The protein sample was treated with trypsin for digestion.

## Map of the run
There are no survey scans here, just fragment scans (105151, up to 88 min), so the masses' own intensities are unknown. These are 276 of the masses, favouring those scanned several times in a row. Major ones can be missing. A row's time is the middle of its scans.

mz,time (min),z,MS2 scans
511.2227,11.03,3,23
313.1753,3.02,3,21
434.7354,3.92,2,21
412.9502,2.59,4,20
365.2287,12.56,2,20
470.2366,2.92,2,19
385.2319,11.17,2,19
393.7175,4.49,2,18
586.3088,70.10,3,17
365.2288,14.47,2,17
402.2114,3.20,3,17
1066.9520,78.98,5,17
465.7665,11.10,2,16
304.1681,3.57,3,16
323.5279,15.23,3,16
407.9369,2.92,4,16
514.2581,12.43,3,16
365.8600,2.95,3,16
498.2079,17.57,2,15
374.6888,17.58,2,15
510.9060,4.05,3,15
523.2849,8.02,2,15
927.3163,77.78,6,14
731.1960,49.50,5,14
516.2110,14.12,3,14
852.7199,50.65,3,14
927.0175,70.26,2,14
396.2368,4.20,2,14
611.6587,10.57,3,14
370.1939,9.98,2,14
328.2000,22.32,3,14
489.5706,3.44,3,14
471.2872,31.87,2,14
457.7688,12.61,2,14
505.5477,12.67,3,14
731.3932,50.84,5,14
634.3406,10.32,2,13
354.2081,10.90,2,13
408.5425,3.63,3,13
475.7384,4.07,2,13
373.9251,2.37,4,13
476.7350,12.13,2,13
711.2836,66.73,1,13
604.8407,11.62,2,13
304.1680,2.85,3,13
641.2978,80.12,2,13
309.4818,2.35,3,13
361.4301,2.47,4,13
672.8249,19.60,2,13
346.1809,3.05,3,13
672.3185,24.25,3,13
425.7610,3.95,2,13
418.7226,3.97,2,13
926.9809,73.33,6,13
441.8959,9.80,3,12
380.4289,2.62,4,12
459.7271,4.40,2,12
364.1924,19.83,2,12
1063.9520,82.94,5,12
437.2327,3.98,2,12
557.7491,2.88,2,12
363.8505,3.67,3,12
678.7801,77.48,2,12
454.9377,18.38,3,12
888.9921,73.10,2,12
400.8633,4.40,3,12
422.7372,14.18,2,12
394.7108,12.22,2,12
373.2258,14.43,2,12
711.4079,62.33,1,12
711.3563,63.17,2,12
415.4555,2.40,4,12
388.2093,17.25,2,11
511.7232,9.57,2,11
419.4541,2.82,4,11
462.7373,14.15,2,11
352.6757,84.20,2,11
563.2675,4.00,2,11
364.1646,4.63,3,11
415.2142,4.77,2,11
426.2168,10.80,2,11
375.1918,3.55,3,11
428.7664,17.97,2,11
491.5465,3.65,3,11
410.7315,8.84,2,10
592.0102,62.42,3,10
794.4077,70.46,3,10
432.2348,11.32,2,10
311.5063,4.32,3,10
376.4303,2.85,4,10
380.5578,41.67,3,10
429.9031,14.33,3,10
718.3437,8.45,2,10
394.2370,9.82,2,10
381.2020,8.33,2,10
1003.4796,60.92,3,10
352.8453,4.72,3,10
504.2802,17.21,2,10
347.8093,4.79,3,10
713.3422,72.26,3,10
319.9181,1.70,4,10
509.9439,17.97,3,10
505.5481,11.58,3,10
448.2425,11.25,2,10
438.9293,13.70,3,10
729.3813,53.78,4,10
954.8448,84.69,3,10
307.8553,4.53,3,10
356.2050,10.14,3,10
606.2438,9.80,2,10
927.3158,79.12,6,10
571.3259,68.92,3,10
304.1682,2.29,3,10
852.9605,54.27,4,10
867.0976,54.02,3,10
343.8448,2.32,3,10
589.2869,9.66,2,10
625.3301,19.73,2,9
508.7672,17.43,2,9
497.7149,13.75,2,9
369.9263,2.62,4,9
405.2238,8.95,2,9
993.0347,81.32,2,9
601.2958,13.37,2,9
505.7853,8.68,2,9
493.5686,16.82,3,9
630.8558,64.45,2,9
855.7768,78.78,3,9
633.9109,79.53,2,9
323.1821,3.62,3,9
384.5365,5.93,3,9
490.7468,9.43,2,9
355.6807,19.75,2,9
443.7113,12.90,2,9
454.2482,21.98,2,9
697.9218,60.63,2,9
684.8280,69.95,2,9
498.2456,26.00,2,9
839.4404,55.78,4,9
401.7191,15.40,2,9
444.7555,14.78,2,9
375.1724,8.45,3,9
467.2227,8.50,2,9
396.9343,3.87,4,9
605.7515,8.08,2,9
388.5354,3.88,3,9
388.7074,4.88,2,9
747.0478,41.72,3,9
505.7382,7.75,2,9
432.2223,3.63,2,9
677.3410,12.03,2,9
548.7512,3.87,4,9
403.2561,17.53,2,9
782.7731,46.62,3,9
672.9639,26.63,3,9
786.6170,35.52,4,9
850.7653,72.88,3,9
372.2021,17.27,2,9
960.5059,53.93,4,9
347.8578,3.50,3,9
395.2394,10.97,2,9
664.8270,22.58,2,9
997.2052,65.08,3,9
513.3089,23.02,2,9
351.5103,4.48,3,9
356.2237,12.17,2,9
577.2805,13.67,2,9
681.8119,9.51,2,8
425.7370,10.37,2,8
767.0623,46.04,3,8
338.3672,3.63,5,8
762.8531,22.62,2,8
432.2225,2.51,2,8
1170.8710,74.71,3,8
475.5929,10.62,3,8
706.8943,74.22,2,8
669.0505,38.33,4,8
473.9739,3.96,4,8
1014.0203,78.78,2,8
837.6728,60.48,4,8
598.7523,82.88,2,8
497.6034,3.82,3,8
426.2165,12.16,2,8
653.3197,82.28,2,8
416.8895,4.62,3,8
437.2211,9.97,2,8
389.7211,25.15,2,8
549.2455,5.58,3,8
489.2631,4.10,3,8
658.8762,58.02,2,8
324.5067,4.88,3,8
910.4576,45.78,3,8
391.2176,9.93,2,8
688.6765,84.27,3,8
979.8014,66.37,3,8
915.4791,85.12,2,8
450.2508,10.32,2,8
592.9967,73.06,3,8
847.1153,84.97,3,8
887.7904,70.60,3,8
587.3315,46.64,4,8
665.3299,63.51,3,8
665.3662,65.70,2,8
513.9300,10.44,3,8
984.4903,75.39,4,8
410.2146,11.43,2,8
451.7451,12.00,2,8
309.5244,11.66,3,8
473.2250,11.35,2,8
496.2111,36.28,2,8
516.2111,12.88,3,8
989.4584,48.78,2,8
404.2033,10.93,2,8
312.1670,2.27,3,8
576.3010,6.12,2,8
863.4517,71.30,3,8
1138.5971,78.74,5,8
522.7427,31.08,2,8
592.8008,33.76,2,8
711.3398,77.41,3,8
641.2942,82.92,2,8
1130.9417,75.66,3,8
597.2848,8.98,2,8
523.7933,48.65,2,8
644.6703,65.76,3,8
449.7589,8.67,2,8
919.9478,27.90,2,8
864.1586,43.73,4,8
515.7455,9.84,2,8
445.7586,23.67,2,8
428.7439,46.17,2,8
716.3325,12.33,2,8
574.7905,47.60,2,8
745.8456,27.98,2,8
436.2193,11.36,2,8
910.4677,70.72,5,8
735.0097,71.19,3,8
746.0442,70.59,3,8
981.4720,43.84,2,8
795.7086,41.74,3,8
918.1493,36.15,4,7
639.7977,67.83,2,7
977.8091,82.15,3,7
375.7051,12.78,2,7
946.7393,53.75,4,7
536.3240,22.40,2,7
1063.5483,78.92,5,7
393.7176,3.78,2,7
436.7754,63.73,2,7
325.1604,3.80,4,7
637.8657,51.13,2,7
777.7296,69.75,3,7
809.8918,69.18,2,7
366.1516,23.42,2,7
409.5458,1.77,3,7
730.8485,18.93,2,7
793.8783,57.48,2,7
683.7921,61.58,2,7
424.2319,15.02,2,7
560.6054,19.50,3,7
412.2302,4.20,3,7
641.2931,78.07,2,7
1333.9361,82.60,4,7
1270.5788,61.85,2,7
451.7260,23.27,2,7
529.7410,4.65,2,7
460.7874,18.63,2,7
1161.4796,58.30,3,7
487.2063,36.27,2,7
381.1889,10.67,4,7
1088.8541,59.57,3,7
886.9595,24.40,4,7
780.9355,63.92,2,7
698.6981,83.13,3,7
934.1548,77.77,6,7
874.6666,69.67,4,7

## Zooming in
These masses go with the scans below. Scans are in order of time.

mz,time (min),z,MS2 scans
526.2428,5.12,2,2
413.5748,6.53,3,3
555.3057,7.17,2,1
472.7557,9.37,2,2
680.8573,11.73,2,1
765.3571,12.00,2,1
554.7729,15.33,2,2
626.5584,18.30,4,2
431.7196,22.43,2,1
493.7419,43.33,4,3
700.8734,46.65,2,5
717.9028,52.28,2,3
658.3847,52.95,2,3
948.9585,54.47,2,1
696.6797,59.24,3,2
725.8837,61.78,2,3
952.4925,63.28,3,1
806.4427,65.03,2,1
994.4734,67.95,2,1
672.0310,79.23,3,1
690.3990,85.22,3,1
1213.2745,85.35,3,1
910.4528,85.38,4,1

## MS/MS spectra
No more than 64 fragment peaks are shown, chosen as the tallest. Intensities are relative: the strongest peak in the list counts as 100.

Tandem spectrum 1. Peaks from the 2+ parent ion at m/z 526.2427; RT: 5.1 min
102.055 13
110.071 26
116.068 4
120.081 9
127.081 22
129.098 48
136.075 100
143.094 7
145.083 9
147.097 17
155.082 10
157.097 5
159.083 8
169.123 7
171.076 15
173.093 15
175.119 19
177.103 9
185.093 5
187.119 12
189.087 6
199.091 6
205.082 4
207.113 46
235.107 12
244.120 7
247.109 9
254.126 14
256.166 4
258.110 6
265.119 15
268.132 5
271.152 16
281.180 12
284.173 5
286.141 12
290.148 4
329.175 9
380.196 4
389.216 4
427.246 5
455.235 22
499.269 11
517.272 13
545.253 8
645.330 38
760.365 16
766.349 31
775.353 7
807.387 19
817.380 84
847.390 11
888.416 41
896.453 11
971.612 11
Ranked matches:
#1 YAGDGAQVDR (0.99)
Explained peaks: 136.075 [Imm-Y]; 817.380 [y8]; 207.113 [a2]; 888.416 [y9]; 645.330 [y6]; 175.119 [y1]; 760.365 [y7]; 517.272 [y4]; 286.141 [y5-NH3++]; 235.107 [b2]; 389.216 [y3]; 290.148 [y2]

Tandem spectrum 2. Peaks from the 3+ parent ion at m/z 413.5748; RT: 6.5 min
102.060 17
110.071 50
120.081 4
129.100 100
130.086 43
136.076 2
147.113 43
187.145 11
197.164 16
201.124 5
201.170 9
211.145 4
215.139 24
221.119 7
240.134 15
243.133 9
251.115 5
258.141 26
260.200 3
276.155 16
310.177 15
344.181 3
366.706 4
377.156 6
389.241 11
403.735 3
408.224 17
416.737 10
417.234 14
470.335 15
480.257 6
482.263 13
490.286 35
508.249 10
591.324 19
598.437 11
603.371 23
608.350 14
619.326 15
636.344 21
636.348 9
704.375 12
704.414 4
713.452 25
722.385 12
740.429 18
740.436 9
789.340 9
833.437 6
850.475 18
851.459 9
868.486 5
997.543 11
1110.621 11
Ranked matches:
#1 KIEQHLTLEK (0.99)
Explained peaks: 110.071 [Imm-H]; 130.086 [y1-NH3]; 147.113 [y1]; 490.286 [y4]; 258.141 [y2-H2O]; 215.139 [internal LT]; 603.371 [y5]; 850.475 [b7]; 740.429 [y6]; 276.155 [y2]; 619.326 [b5-NH3]; 608.350 [a5]; 417.234 [b7-NH3++]; 482.263 [b4-NH3]; 997.543 [y8]; 389.241 [y3]; 1110.621 [y9]; 187.145 [internal LT-CO]; 416.737 [b7-H2O++]; 508.249 [internal IEQH]; 851.459 [y7-NH3]; 636.348 [b5]; 243.133 [internal IE]; 480.257 [internal QHLT]; 868.486 [y7]; 366.706 [b6-NH3++]; 344.181 [internal TLE]

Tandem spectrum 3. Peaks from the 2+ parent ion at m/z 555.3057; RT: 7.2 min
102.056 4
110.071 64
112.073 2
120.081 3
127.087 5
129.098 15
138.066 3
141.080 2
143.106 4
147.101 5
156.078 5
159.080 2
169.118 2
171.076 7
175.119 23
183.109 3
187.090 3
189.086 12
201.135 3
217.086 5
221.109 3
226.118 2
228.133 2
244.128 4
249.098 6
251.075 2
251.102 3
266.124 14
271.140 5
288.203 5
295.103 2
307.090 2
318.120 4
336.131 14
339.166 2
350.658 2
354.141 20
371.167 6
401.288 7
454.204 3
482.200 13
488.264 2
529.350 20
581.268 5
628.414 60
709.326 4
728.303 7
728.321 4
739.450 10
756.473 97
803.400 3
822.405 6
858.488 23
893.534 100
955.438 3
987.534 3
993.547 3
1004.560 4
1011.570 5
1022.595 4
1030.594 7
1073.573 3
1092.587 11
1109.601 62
Ranked matches:
#1 SEHQVQLIR (0.99)
Explained peaks: 893.534 [y7]; 756.473 [y6]; 110.071 [Imm-H]; 1109.601 [prec]; 628.414 [y5]; 175.119 [y1]; 529.350 [y4]; 354.141 [b3]; 336.131 [b3-H2O]; 266.124 [internal HQ]; 482.200 [b4]; 189.086 [a2]; 739.450 [y6-NH3]; 401.288 [y3]; 822.405 [b7]; 288.203 [y2]; 581.268 [b5]; 1004.560 [y8-H2O]; 709.326 [b6]; 102.056 [Imm-E]; 454.204 [a4]; 228.133 [internal QV]

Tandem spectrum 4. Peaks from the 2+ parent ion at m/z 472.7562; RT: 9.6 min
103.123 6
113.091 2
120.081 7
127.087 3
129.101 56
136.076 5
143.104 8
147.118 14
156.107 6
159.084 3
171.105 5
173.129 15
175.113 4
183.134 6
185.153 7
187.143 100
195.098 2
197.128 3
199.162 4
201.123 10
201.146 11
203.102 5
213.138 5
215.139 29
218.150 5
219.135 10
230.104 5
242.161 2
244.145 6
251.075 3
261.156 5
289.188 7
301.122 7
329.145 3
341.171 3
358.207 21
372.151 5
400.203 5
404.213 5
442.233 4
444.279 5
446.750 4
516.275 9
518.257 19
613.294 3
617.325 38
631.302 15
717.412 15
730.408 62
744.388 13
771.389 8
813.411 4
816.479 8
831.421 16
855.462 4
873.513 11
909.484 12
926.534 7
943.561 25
Ranked matches:
#1 LSLDGTPNK (0.99)
Explained peaks: 129.101 [y1-H2O]; 358.207 [y3]; 831.421 [y8]; 631.302 [y6]; 173.129 [a2]; 744.388 [y7]; 201.123 [b2]; 516.275 [y5]; 261.156 [y2]; 442.233 [y4-NH3]; 813.411 [y8-H2O]; 613.294 [y6-H2O]

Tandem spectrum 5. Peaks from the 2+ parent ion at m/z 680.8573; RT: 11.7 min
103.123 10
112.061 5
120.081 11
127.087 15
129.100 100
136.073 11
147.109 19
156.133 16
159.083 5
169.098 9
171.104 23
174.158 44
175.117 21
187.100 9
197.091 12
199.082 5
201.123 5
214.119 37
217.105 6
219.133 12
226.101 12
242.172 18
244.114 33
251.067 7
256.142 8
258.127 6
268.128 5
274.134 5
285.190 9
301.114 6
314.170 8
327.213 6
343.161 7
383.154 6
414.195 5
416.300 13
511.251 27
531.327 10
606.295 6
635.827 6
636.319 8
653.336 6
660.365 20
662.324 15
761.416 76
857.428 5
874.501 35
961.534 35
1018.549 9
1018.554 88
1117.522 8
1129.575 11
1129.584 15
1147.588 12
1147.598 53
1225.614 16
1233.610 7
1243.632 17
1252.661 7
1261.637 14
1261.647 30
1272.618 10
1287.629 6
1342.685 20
Ranked matches:
#1 VNEGSITEDLKR (0.99)
Explained peaks: 1018.554 [y9]; 761.416 [y6]; 1147.598 [y10]; 214.119 [b2]; 874.501 [y7]; 961.534 [y8]; 175.117 [y1]; 660.365 [y5]; 1243.632 [y11-H2O]; 1129.584 [y10-H2O]; 1261.637 [y11]; 416.300 [y3]; 197.091 [b2-NH3]; 531.327 [y4]; 343.161 [b3]; 301.114 [internal NEG]; 383.154 [b4-NH3]; 201.123 [internal SI]

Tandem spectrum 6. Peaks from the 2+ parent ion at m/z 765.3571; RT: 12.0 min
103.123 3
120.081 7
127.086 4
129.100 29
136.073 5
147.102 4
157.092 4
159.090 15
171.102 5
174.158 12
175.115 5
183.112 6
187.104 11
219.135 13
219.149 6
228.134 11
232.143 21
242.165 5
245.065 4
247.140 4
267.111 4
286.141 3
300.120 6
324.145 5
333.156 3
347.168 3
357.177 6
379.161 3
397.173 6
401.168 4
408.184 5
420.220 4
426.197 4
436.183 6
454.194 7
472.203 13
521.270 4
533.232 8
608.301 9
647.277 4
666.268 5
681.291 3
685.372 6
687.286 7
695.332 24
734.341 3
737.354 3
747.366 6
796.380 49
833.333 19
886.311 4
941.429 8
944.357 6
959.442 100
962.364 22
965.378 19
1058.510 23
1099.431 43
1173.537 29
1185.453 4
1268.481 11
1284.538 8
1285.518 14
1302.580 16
Ranked matches:
#1 AGVEDVYTSSTGSTR (0.99)
Explained peaks: 959.442 [y9]; 796.380 [y8]; 1173.537 [y11]; 695.332 [y7]; 1058.510 [y10]; 1302.580 [y12]; 472.203 [b5]; 228.134 [b3]; 608.301 [y6]; 941.429 [y9-H2O]; 454.194 [b5-H2O]; 357.177 [b4]; 136.073 [Imm-Y]; 420.220 [y4]; 521.270 [y5]; 401.168 [internal GVED]; 286.141 [internal GVE]; 734.341 [b7]

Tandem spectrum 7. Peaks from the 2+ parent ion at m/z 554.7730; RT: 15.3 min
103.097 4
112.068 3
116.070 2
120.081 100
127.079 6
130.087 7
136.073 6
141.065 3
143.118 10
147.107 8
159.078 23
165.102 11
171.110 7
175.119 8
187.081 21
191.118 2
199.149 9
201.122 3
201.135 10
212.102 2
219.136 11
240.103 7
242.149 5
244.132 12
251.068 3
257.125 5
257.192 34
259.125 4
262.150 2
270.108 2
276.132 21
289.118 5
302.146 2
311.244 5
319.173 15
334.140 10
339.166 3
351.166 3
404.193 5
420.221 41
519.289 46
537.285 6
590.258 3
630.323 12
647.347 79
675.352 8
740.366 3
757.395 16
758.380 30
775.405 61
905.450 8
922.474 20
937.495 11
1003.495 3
Ranked matches:
#1 DAFQQVTGSR (0.99)
Explained peaks: 120.081 [Imm-F]; 647.347 [y6]; 775.405 [y7]; 519.289 [y5]; 420.221 [y4]; 758.380 [y7-NH3]; 159.078 [a2]; 276.132 [internal FQ]; 922.474 [y8]; 757.395 [y7-H2O]; 319.173 [y3]; 630.323 [y6-NH3]; 334.140 [b3]; 905.450 [y8-NH3]; 175.119 [y1]; 404.193 [internal FQQ]; 257.125 [internal QQ]; 590.258 [b5]; 201.122 [internal VT]; 302.146 [y3-NH3]; 262.150 [y2]

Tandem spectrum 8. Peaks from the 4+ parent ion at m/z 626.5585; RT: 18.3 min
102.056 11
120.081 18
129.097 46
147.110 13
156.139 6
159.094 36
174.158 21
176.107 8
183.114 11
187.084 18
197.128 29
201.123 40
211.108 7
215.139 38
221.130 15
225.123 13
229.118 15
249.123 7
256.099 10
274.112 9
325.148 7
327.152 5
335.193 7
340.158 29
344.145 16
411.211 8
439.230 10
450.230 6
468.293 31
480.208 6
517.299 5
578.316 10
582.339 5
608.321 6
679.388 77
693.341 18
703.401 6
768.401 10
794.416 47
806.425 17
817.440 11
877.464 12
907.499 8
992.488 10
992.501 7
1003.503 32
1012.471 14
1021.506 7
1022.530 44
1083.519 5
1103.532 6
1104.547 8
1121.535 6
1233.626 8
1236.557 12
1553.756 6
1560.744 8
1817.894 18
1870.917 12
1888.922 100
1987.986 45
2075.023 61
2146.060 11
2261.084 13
Ranked matches:
#1 EIDASVATRPAGVDEDALDKDSTK (0.99)
Explained peaks: 1888.922 [y18]; 2075.023 [y20]; 1987.986 [y19]; 1022.530 [b10-H2O]; 215.139 [a2]; 159.094 [y3-H2O++]; 1817.894 [y17]; 693.341 [y6]; 806.425 [y7]; 344.145 [internal VDE]; 2261.084 [y22]; 225.123 [b2-H2O]; 1236.557 [y11]; 877.464 [y8]; 1870.917 [y18-H2O]; 102.056 [a1]; 2146.060 [y21]; 439.230 [y8++]; 992.488 [y9]; 578.316 [y5]; 1560.744 [y15]; 335.193 [y3]; 1103.532 [y10-H2O]; 1121.535 [y10]
Probable second peptide in the scan: EVNLDPNPPVR (2+), giving 229.118 [b2]; 468.293 [y4]; 582.339 [y5]; 679.388 [y6]; 794.416 [y7]; 907.499 [y8]

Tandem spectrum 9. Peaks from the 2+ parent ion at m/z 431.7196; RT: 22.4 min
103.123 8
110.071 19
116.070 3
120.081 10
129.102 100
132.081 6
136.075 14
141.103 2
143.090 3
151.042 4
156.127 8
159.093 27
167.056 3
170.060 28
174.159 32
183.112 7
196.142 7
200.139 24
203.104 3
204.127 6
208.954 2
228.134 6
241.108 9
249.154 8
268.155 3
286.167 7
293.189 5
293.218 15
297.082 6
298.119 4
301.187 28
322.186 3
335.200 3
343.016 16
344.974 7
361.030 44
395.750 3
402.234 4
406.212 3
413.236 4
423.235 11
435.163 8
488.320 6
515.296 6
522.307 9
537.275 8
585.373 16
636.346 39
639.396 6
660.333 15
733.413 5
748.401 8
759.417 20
Ranked matches:
#1 NSFTIPSP (0.40)
Explained peaks: 660.333 [b6]; 120.081 [Imm-F]; 748.401 [y7]; 413.236 [y4]; 203.104 [y2]; 116.070 [y1]

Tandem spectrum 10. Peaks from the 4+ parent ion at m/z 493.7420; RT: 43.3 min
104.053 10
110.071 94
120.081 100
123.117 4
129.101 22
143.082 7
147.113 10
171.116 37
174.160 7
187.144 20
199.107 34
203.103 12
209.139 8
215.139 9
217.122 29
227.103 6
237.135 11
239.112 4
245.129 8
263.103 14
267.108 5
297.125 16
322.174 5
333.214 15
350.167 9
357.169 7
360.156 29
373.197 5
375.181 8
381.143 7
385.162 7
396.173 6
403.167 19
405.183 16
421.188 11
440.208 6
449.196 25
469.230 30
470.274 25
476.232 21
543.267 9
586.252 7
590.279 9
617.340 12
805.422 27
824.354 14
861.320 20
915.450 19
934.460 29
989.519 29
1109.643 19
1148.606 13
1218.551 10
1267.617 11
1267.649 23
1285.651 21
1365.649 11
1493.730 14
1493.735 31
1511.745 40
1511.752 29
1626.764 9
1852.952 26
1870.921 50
Ranked matches:
#1 TPFDPEHTIESTFHVSK (0.99)
Explained peaks: 120.081 [Imm-F]; 110.071 [Imm-H]; 1870.921 [y16]; 171.116 [a2]; 199.107 [b2]; 1493.735 [y13-H2O]; 1511.752 [y13]; 217.122 [y2-NH3]; 934.460 [y8]; 360.156 [internal PFD]; 805.422 [y7]; 470.274 [y4]; 1267.649 [y11-H2O]; 129.101 [y1-H2O]; 1285.651 [y11]; 187.144 [internal TI-CO]; 333.214 [y3]; 263.103 [internal FD]; 824.354 [b7]; 1148.606 [y10]; 617.340 [y5]; 237.135 [internal HV]; 147.113 [y1]; 215.139 [internal TI]; 1626.764 [y14]; 245.129 [internal PF]; 209.139 [internal HV-CO]; 586.252 [internal PFDPE]; 227.103 [internal PE]; 267.108 [internal EH]; 239.112 [internal HT]

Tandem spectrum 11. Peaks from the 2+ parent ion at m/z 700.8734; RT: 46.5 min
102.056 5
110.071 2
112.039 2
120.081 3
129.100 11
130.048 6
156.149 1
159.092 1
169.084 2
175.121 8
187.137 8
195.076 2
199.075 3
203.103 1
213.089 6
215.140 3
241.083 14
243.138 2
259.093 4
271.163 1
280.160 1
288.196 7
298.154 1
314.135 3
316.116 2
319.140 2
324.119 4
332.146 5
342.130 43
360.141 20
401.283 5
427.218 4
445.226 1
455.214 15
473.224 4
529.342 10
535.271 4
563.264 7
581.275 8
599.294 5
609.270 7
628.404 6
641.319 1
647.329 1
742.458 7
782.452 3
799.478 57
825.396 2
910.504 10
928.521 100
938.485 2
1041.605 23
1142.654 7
Ranked matches:
#1 [+42.0106]-SETIEGNVQILR (0.99)
Explained peaks: 928.521 [y8]; 799.478 [y7]; 342.130 [b3-H2O]; 1041.605 [y9]; 360.141 [b3]; 455.214 [b4-H2O]; 241.083 [b2-H2O]; 529.342 [y4]; 910.504 [y8-H2O]; 175.121 [y1]; 742.458 [y6]; 1142.654 [y10]; 130.048 [b1]; 401.283 [y3]; 102.056 [a1]; 332.146 [a3]; 259.093 [b2]; 473.224 [b4]; 215.140 [internal TI]; 782.452 [y7-NH3]

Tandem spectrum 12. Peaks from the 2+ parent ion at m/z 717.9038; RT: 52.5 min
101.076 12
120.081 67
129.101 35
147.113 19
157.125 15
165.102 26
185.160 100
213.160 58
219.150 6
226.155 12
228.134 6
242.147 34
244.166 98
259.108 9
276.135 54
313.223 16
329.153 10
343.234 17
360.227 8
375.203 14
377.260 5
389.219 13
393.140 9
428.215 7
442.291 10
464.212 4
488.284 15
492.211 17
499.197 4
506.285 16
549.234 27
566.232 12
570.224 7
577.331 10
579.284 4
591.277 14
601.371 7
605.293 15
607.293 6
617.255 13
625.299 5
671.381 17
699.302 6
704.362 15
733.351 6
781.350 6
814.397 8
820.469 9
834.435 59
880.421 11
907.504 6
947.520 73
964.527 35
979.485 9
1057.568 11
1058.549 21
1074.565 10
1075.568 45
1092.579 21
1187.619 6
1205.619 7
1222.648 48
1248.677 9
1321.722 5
Ranked matches:
#1 IVFQLYNDVVPK (0.99)
Explained peaks: 244.166 [y2]; 947.520 [y8]; 120.081 [Imm-F]; 834.435 [y7]; 213.160 [b2]; 276.135 [internal FQ]; 1222.648 [y10]; 129.101 [y1-H2O]; 1058.549 [y9-NH3]; 1092.579 [b9]; 147.113 [y1]; 492.211 [internal YNDV]; 343.234 [y3]; 488.284 [b4]; 375.203 [internal VFQ]; 389.219 [internal FQL]; 226.155 [y2-H2O]; 1057.568 [y9-H2O]; 1074.565 [b9-H2O]; 393.140 [internal YND]; 360.227 [b3]; 601.371 [b5]; 428.215 [internal NDVV]; 1205.619 [y10-NH3]; 1321.722 [y11]

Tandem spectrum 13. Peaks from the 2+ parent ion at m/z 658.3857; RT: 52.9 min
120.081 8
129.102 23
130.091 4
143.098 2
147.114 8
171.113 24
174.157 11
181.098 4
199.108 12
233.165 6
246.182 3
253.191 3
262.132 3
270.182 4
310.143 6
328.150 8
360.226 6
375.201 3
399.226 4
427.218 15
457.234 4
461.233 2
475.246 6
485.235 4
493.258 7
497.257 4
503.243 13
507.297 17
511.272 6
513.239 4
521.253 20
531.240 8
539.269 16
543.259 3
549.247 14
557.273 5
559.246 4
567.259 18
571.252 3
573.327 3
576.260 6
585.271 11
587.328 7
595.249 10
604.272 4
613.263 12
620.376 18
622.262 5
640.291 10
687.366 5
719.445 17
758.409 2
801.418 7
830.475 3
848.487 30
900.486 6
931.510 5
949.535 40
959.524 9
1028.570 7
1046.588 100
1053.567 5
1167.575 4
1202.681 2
Ranked matches:
#1 LGVPTEVIFNVK (0.99)
Explained peaks: 1046.588 [y9]; 949.535 [y8]; 848.487 [y7]; 171.113 [b2]; 129.102 [y1-H2O]; 620.376 [y5]; 719.445 [y6]; 507.297 [y4]; 427.218 [internal VPTE]; 199.108 [internal PT]; 328.150 [internal PTE]; 120.081 [Imm-F]; 147.114 [y1]; 1028.570 [y9-H2O]; 360.226 [y3]; 1053.567 [b10-NH3]; 687.366 [internal PTEVIF]; 270.182 [b3]; 181.098 [internal PT-H2O]; 375.201 [internal IFN]; 573.327 [y10++]; 830.475 [y7-H2O]; 246.182 [y2]; 1202.681 [y11]

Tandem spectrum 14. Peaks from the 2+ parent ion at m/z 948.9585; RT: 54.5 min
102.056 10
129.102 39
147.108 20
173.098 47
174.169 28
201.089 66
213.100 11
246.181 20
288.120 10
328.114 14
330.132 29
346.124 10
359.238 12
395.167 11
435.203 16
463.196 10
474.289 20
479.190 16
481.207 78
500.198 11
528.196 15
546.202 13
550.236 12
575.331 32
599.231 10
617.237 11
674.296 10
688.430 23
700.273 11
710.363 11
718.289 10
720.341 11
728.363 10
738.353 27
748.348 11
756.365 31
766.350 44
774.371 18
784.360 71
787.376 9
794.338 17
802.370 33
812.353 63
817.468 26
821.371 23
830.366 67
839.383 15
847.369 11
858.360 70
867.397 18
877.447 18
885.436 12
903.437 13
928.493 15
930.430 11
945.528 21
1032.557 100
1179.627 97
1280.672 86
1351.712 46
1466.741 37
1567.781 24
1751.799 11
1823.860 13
Ranked matches:
#1 AEETDATFSQELTDIVK (0.99)
Explained peaks: 1032.557 [y9]; 1179.627 [y10]; 1280.672 [y11]; 201.089 [b2]; 1351.712 [y12]; 129.102 [y1-H2O]; 1466.741 [y13]; 330.132 [b3]; 817.468 [y7]; 1567.781 [y14]; 688.430 [y6]; 945.528 [y8]; 474.289 [y4]; 246.181 [y2]; 528.196 [b5-H2O]; 928.493 [y8-NH3]; 328.114 [internal ETD-H2O]; 546.202 [b5]; 700.273 [b7-H2O]; 617.237 [b6]; 346.124 [internal ETD]; 288.120 [internal TDA]; 599.231 [b6-H2O]; 718.289 [b7]; 102.056 [Imm-E]

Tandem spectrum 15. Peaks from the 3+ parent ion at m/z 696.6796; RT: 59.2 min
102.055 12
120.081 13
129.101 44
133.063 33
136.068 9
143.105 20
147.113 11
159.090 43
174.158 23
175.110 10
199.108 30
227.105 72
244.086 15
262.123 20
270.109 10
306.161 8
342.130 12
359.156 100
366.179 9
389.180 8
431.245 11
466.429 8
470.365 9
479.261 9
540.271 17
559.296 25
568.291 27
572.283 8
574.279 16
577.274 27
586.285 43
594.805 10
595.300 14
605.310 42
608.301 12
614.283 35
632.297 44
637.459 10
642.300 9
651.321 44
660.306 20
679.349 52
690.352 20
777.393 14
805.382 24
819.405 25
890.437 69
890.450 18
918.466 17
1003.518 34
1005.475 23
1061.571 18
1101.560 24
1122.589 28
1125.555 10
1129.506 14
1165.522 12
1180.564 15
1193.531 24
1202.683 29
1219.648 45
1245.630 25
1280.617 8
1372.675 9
Ranked matches:
#1 NPHDIIEAINAGEIEIPEN (0.99)
Explained peaks: 359.156 [y3]; 890.437 [b8]; 586.285 [b11-NH3++]; 1003.518 [b9]; 133.063 [y1]; 577.274 [b5]; 819.405 [b7]; 559.296 [b10++]; 1245.630 [b12]; 690.352 [b6]; 1180.564 [y11-H2O]; 342.130 [y3-NH3]; 102.055 [Imm-E]; 594.805 [b11++]; 366.179 [internal HDI]; 479.261 [internal HDII]

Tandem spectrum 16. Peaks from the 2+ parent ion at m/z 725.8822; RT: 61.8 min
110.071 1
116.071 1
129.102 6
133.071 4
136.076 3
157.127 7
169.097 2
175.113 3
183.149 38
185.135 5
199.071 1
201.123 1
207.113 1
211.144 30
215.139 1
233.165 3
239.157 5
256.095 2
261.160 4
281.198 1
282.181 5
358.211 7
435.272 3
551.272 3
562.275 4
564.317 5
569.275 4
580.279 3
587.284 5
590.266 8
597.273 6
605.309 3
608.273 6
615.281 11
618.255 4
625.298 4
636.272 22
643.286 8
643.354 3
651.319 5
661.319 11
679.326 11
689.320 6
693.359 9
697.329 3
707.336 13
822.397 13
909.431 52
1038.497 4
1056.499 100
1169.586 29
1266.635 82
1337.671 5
Ranked matches:
#1 LAPLFSEEELFR (0.99)
Explained peaks: 1056.499 [y8]; 1266.635 [y10]; 909.431 [y7]; 183.149 [internal PL-CO]; 211.144 [internal PL]; 1169.586 [y9]; 822.397 [y6]; 693.359 [y5]; 358.211 [internal PLF]; 282.181 [b3]; 1337.671 [y11]; 564.317 [y4]; 1038.497 [y8-H2O]; 261.160 [internal LF]; 233.165 [internal LF-CO]; 435.272 [y3]; 169.097 [internal AP]

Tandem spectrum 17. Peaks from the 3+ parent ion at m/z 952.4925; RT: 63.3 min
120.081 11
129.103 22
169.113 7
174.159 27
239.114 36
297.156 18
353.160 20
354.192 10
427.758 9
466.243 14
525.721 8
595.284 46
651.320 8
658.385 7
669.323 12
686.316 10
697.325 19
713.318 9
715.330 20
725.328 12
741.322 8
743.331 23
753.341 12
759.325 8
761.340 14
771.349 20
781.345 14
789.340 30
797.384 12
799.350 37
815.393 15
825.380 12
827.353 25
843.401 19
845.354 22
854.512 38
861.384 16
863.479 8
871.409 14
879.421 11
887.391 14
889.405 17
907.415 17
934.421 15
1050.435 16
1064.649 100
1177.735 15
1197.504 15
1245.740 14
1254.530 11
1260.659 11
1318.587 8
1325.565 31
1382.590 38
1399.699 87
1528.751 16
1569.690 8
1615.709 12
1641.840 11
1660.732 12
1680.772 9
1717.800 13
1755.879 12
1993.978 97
Ranked matches:
#1 [+42.0106]-M[+15.9949]DRPQSNYFGAGPAQLPLPVLQQAAK (0.90)
Explained peaks: 1064.649 [y10]; 1382.590 [b12]; 854.512 [y8]; 1325.565 [b11]; 129.103 [y1-H2O]; 297.156 [internal PAQ]; 1050.435 [b8]; 1177.735 [y11]; 1197.504 [b9]; 1660.732 [b15-H2O]; 120.081 [Imm-F]; 1254.530 [b10]; 427.758 [y8++]; 1318.587 [b12-CH4SO]; 525.721 [b8++]; 658.385 [y6]

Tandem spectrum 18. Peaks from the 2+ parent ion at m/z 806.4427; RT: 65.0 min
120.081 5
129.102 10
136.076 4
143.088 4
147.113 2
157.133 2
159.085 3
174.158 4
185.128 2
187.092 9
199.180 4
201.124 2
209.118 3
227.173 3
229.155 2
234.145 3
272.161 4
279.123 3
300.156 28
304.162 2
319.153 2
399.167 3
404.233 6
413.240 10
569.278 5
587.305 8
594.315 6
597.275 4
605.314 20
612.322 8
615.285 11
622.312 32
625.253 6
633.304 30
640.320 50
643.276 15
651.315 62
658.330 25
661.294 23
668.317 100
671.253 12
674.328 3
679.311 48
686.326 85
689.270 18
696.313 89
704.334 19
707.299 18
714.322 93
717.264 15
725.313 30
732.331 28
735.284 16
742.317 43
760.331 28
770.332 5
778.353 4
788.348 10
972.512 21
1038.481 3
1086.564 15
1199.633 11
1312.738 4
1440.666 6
Ranked matches:
#1 DAIIINPWDAVAVSK (0.90)
Explained peaks: 300.156 [b3]; 972.512 [y9]; 1086.564 [y10]; 1199.633 [y11]; 413.240 [b4]; 129.102 [y1-H2O]; 1312.738 [y12]; 272.161 [a3]; 234.145 [y2]; 147.113 [y1]

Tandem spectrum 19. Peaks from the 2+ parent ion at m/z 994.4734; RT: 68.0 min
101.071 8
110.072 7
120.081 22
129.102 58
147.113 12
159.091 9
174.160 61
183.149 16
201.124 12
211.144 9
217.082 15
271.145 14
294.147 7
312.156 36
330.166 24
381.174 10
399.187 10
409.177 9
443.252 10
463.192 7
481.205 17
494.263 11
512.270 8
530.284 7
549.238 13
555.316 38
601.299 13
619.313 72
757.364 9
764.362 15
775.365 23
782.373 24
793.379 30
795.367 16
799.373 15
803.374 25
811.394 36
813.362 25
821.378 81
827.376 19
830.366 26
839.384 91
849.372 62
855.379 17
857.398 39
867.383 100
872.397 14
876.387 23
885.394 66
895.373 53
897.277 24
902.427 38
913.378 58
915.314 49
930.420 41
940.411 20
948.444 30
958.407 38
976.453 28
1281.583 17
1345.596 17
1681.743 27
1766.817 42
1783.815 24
Ranked matches:
#1 DTILSINFQCAYPLDM[+15.9949]K (0.90)
Explained peaks: 619.313 [y5]; 129.102 [y1-H2O]; 555.316 [y5-CH4SO]; 312.156 [b3-H2O]; 330.166 [b3]; 782.373 [y6]; 120.081 [Imm-F]; 1345.596 [y11]; 764.362 [y6-H2O]; 217.082 [b2]; 601.299 [y5-H2O]; 147.113 [y1]; 443.252 [b4]; 409.177 [y3]; 101.071 [Imm-Q]; 512.270 [b5-H2O]; 294.147 [y2]; 530.284 [b5]

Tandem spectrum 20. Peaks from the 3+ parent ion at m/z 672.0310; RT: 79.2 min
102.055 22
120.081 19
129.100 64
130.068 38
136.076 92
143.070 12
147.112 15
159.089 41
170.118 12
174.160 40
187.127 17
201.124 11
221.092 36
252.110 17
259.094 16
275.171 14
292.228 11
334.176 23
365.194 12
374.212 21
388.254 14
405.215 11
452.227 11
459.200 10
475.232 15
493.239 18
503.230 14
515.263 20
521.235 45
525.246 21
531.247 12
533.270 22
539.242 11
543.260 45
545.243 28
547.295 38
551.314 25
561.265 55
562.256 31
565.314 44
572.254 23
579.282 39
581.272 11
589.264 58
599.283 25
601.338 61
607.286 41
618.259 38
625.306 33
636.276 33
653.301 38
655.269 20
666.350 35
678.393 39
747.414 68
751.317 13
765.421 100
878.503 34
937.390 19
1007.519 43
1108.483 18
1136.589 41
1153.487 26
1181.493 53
Ranked matches:
#1 HNISIISIEELVDYIQK (0.98)
Explained peaks: 765.421 [b7]; 136.076 [Imm-Y]; 747.414 [b7-H2O]; 565.314 [b5]; 1136.589 [b10]; 678.393 [b6]; 547.295 [b5-H2O]; 666.350 [y5]; 878.503 [b8]; 551.314 [y4]; 102.055 [Imm-E]; 374.212 [b7-H2O++]; 252.110 [b2]; 147.112 [y1]; 275.171 [y2]; 388.254 [y3]; 365.194 [b3]; 452.227 [b4]; 405.215 [internal YIQ]

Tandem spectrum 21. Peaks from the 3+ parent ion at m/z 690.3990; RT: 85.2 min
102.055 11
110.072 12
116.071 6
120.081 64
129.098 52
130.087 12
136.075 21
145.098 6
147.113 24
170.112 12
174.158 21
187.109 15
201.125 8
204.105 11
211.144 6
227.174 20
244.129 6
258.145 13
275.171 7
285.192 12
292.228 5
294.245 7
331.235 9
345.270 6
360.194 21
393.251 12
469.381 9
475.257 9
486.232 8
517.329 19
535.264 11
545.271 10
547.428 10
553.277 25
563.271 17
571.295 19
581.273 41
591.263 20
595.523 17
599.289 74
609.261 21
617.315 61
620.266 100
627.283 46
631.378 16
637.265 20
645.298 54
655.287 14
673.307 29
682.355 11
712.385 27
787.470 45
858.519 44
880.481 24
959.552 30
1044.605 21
Ranked matches:
#1 LLEENIVSVLTAGVNSVAIK (0.90)
Explained peaks: 787.470 [y8]; 858.519 [y9]; 959.552 [y10]; 712.385 [b6]; 147.113 [y1]; 880.481 [b8-H2O]; 227.174 [b2]; 517.329 [y5]; 631.378 [y6]; 258.145 [internal SVA]; 130.087 [y1-NH3]; 102.055 [Imm-E]; 331.235 [y3]

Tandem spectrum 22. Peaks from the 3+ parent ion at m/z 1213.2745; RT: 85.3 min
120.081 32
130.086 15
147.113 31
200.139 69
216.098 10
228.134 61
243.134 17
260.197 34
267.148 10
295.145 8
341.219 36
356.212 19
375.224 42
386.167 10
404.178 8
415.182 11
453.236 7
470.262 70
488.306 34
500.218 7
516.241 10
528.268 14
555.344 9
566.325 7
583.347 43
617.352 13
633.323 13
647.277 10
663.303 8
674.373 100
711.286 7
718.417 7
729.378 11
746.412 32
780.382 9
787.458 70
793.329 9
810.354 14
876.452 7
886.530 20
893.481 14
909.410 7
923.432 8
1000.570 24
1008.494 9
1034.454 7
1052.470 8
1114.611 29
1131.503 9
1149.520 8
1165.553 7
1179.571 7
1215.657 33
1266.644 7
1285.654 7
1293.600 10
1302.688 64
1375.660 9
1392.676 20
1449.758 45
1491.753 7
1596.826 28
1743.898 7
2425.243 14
Ranked matches:
#1 NIIELYFDNGNVVSTNTFFFSTNNVIGEIDIK (0.99)
Explained peaks: 674.373 [y6]; 470.262 [b4]; 787.458 [y7]; 200.139 [a2]; 1302.688 [y12]; 228.134 [b2]; 1449.758 [y13]; 583.347 [b5]; 375.224 [y3]; 341.219 [b3]; 488.306 [y4]; 260.197 [y2]; 1215.657 [y11]; 746.412 [b6]; 120.081 [Imm-F]; 147.113 [y1]; 1114.611 [y10]; 1596.826 [y14]; 1000.570 [y9]; 1392.676 [b12]; 886.530 [y8]; 243.134 [internal IE]; 130.086 [y1-NH3]; 893.481 [b7]; 617.352 [y5]; 415.182 [internal GEID]; 729.378 [b6-NH3]; 1293.600 [b11]; 216.098 [internal TN]; 267.148 [internal FF-CO]; 1008.494 [b8]; 1375.660 [b12-NH3]; 295.145 [internal FF]; 404.178 [internal STNT]; 1743.898 [y15]; 1179.571 [b10]; 1491.753 [b13]; 876.452 [b7-NH3]; 453.236 [b4-NH3]; 1285.654 [y12-NH3]; 718.417 [a6]; 566.325 [b5-NH3]

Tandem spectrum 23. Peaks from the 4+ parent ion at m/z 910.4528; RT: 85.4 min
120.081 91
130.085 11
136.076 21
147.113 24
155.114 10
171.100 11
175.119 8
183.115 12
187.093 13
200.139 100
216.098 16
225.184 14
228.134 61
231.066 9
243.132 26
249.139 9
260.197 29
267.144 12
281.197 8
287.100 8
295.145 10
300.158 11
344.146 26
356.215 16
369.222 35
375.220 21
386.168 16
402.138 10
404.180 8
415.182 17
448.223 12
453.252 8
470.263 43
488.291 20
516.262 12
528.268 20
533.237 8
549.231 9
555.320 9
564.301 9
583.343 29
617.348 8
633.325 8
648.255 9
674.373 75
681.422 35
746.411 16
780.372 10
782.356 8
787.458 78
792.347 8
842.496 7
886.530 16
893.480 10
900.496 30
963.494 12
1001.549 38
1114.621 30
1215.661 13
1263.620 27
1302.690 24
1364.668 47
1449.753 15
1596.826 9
Compared with scan 22, the neutral mass is about 0.98 Da heavier. The peaks in common include scan 22's y6, y7, y8, y10, y11, y12, y13 and y14.
Ranked matches:
#1 NIIELYFDN[+0.9840]GNVVSTNTFFFSTNNVIGEIDIK (0.60)
#2 NIIELYFDNGN[+0.9840]VVSTNTFFFSTNNVIGEIDIK (0.15)
#3 NIIELYFDNGNVVSTN[+0.9840]TFFFSTNNVIGEIDIK (0.10)
Explained peaks, taking the likeliest candidate: 200.139 [a2]; 120.081 [Imm-F]; 787.458 [y7]; 674.373 [y6]; 228.134 [b2]; 1364.668 [y25-H2O++]; 470.263 [b4]; 1114.621 [y10]; 583.343 [b5]; 260.197 [y2]; 243.132 [internal IE]; 1302.690 [y12]; 147.113 [y1]; 375.220 [y3]; 136.076 [Imm-Y]; 415.182 [internal GEID]; 386.168 [internal N[+0.9840]GNV]; 216.098 [internal TN]; 746.411 [b6]; 886.530 [y8]; 1449.753 [y13]; 1215.661 [y11]; 130.085 [y1-NH3]; 300.158 [internal IGE]; 893.480 [b7]; 295.145 [internal FF]; 1596.826 [y14]; 287.100 [internal N[+0.9840]GN]; 404.180 [internal STNT]; 617.348 [y5]

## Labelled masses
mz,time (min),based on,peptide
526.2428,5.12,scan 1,YAGDGAQVDR
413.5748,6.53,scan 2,KIEQHLTLEK
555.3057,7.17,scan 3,SEHQVQLIR
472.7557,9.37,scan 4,LSLDGTPNK
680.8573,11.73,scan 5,VNEGSITEDLKR
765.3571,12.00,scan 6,AGVEDVYTSSTGSTR
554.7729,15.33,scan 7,DAFQQVTGSR
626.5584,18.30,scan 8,EIDASVATRPAGVDEDALDKDSTK
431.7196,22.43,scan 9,NSFTIPSP (only a guess)
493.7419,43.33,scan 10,TPFDPEHTIESTFHVSK
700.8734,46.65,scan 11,[+42.0106]-SETIEGNVQILR
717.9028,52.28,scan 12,IVFQLYNDVVPK
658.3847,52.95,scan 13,LGVPTEVIFNVK
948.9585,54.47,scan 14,AEETDATFSQELTDIVK
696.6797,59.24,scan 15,NPHDIIEAINAGEIEIPEN
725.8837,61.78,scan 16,LAPLFSEEELFR
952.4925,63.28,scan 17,[+42.0106]-M[+15.9949]DRPQSNYFGAGPAQLPLPVLQQAAK
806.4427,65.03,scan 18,DAIIINPWDAVAVSK
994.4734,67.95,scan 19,DTILSINFQCAYPLDM[+15.9949]K
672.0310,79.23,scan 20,HNISIISIEELVDYIQK
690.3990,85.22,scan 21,LLEENIVSVLTAGVNSVAIK
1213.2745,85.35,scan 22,NIIELYFDNGNVVSTNTFFFSTNNVIGEIDIK
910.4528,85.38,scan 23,NIIELYFDN[+0.9840]GNVVSTNTFFFSTNNVIGEIDIK (uncertain)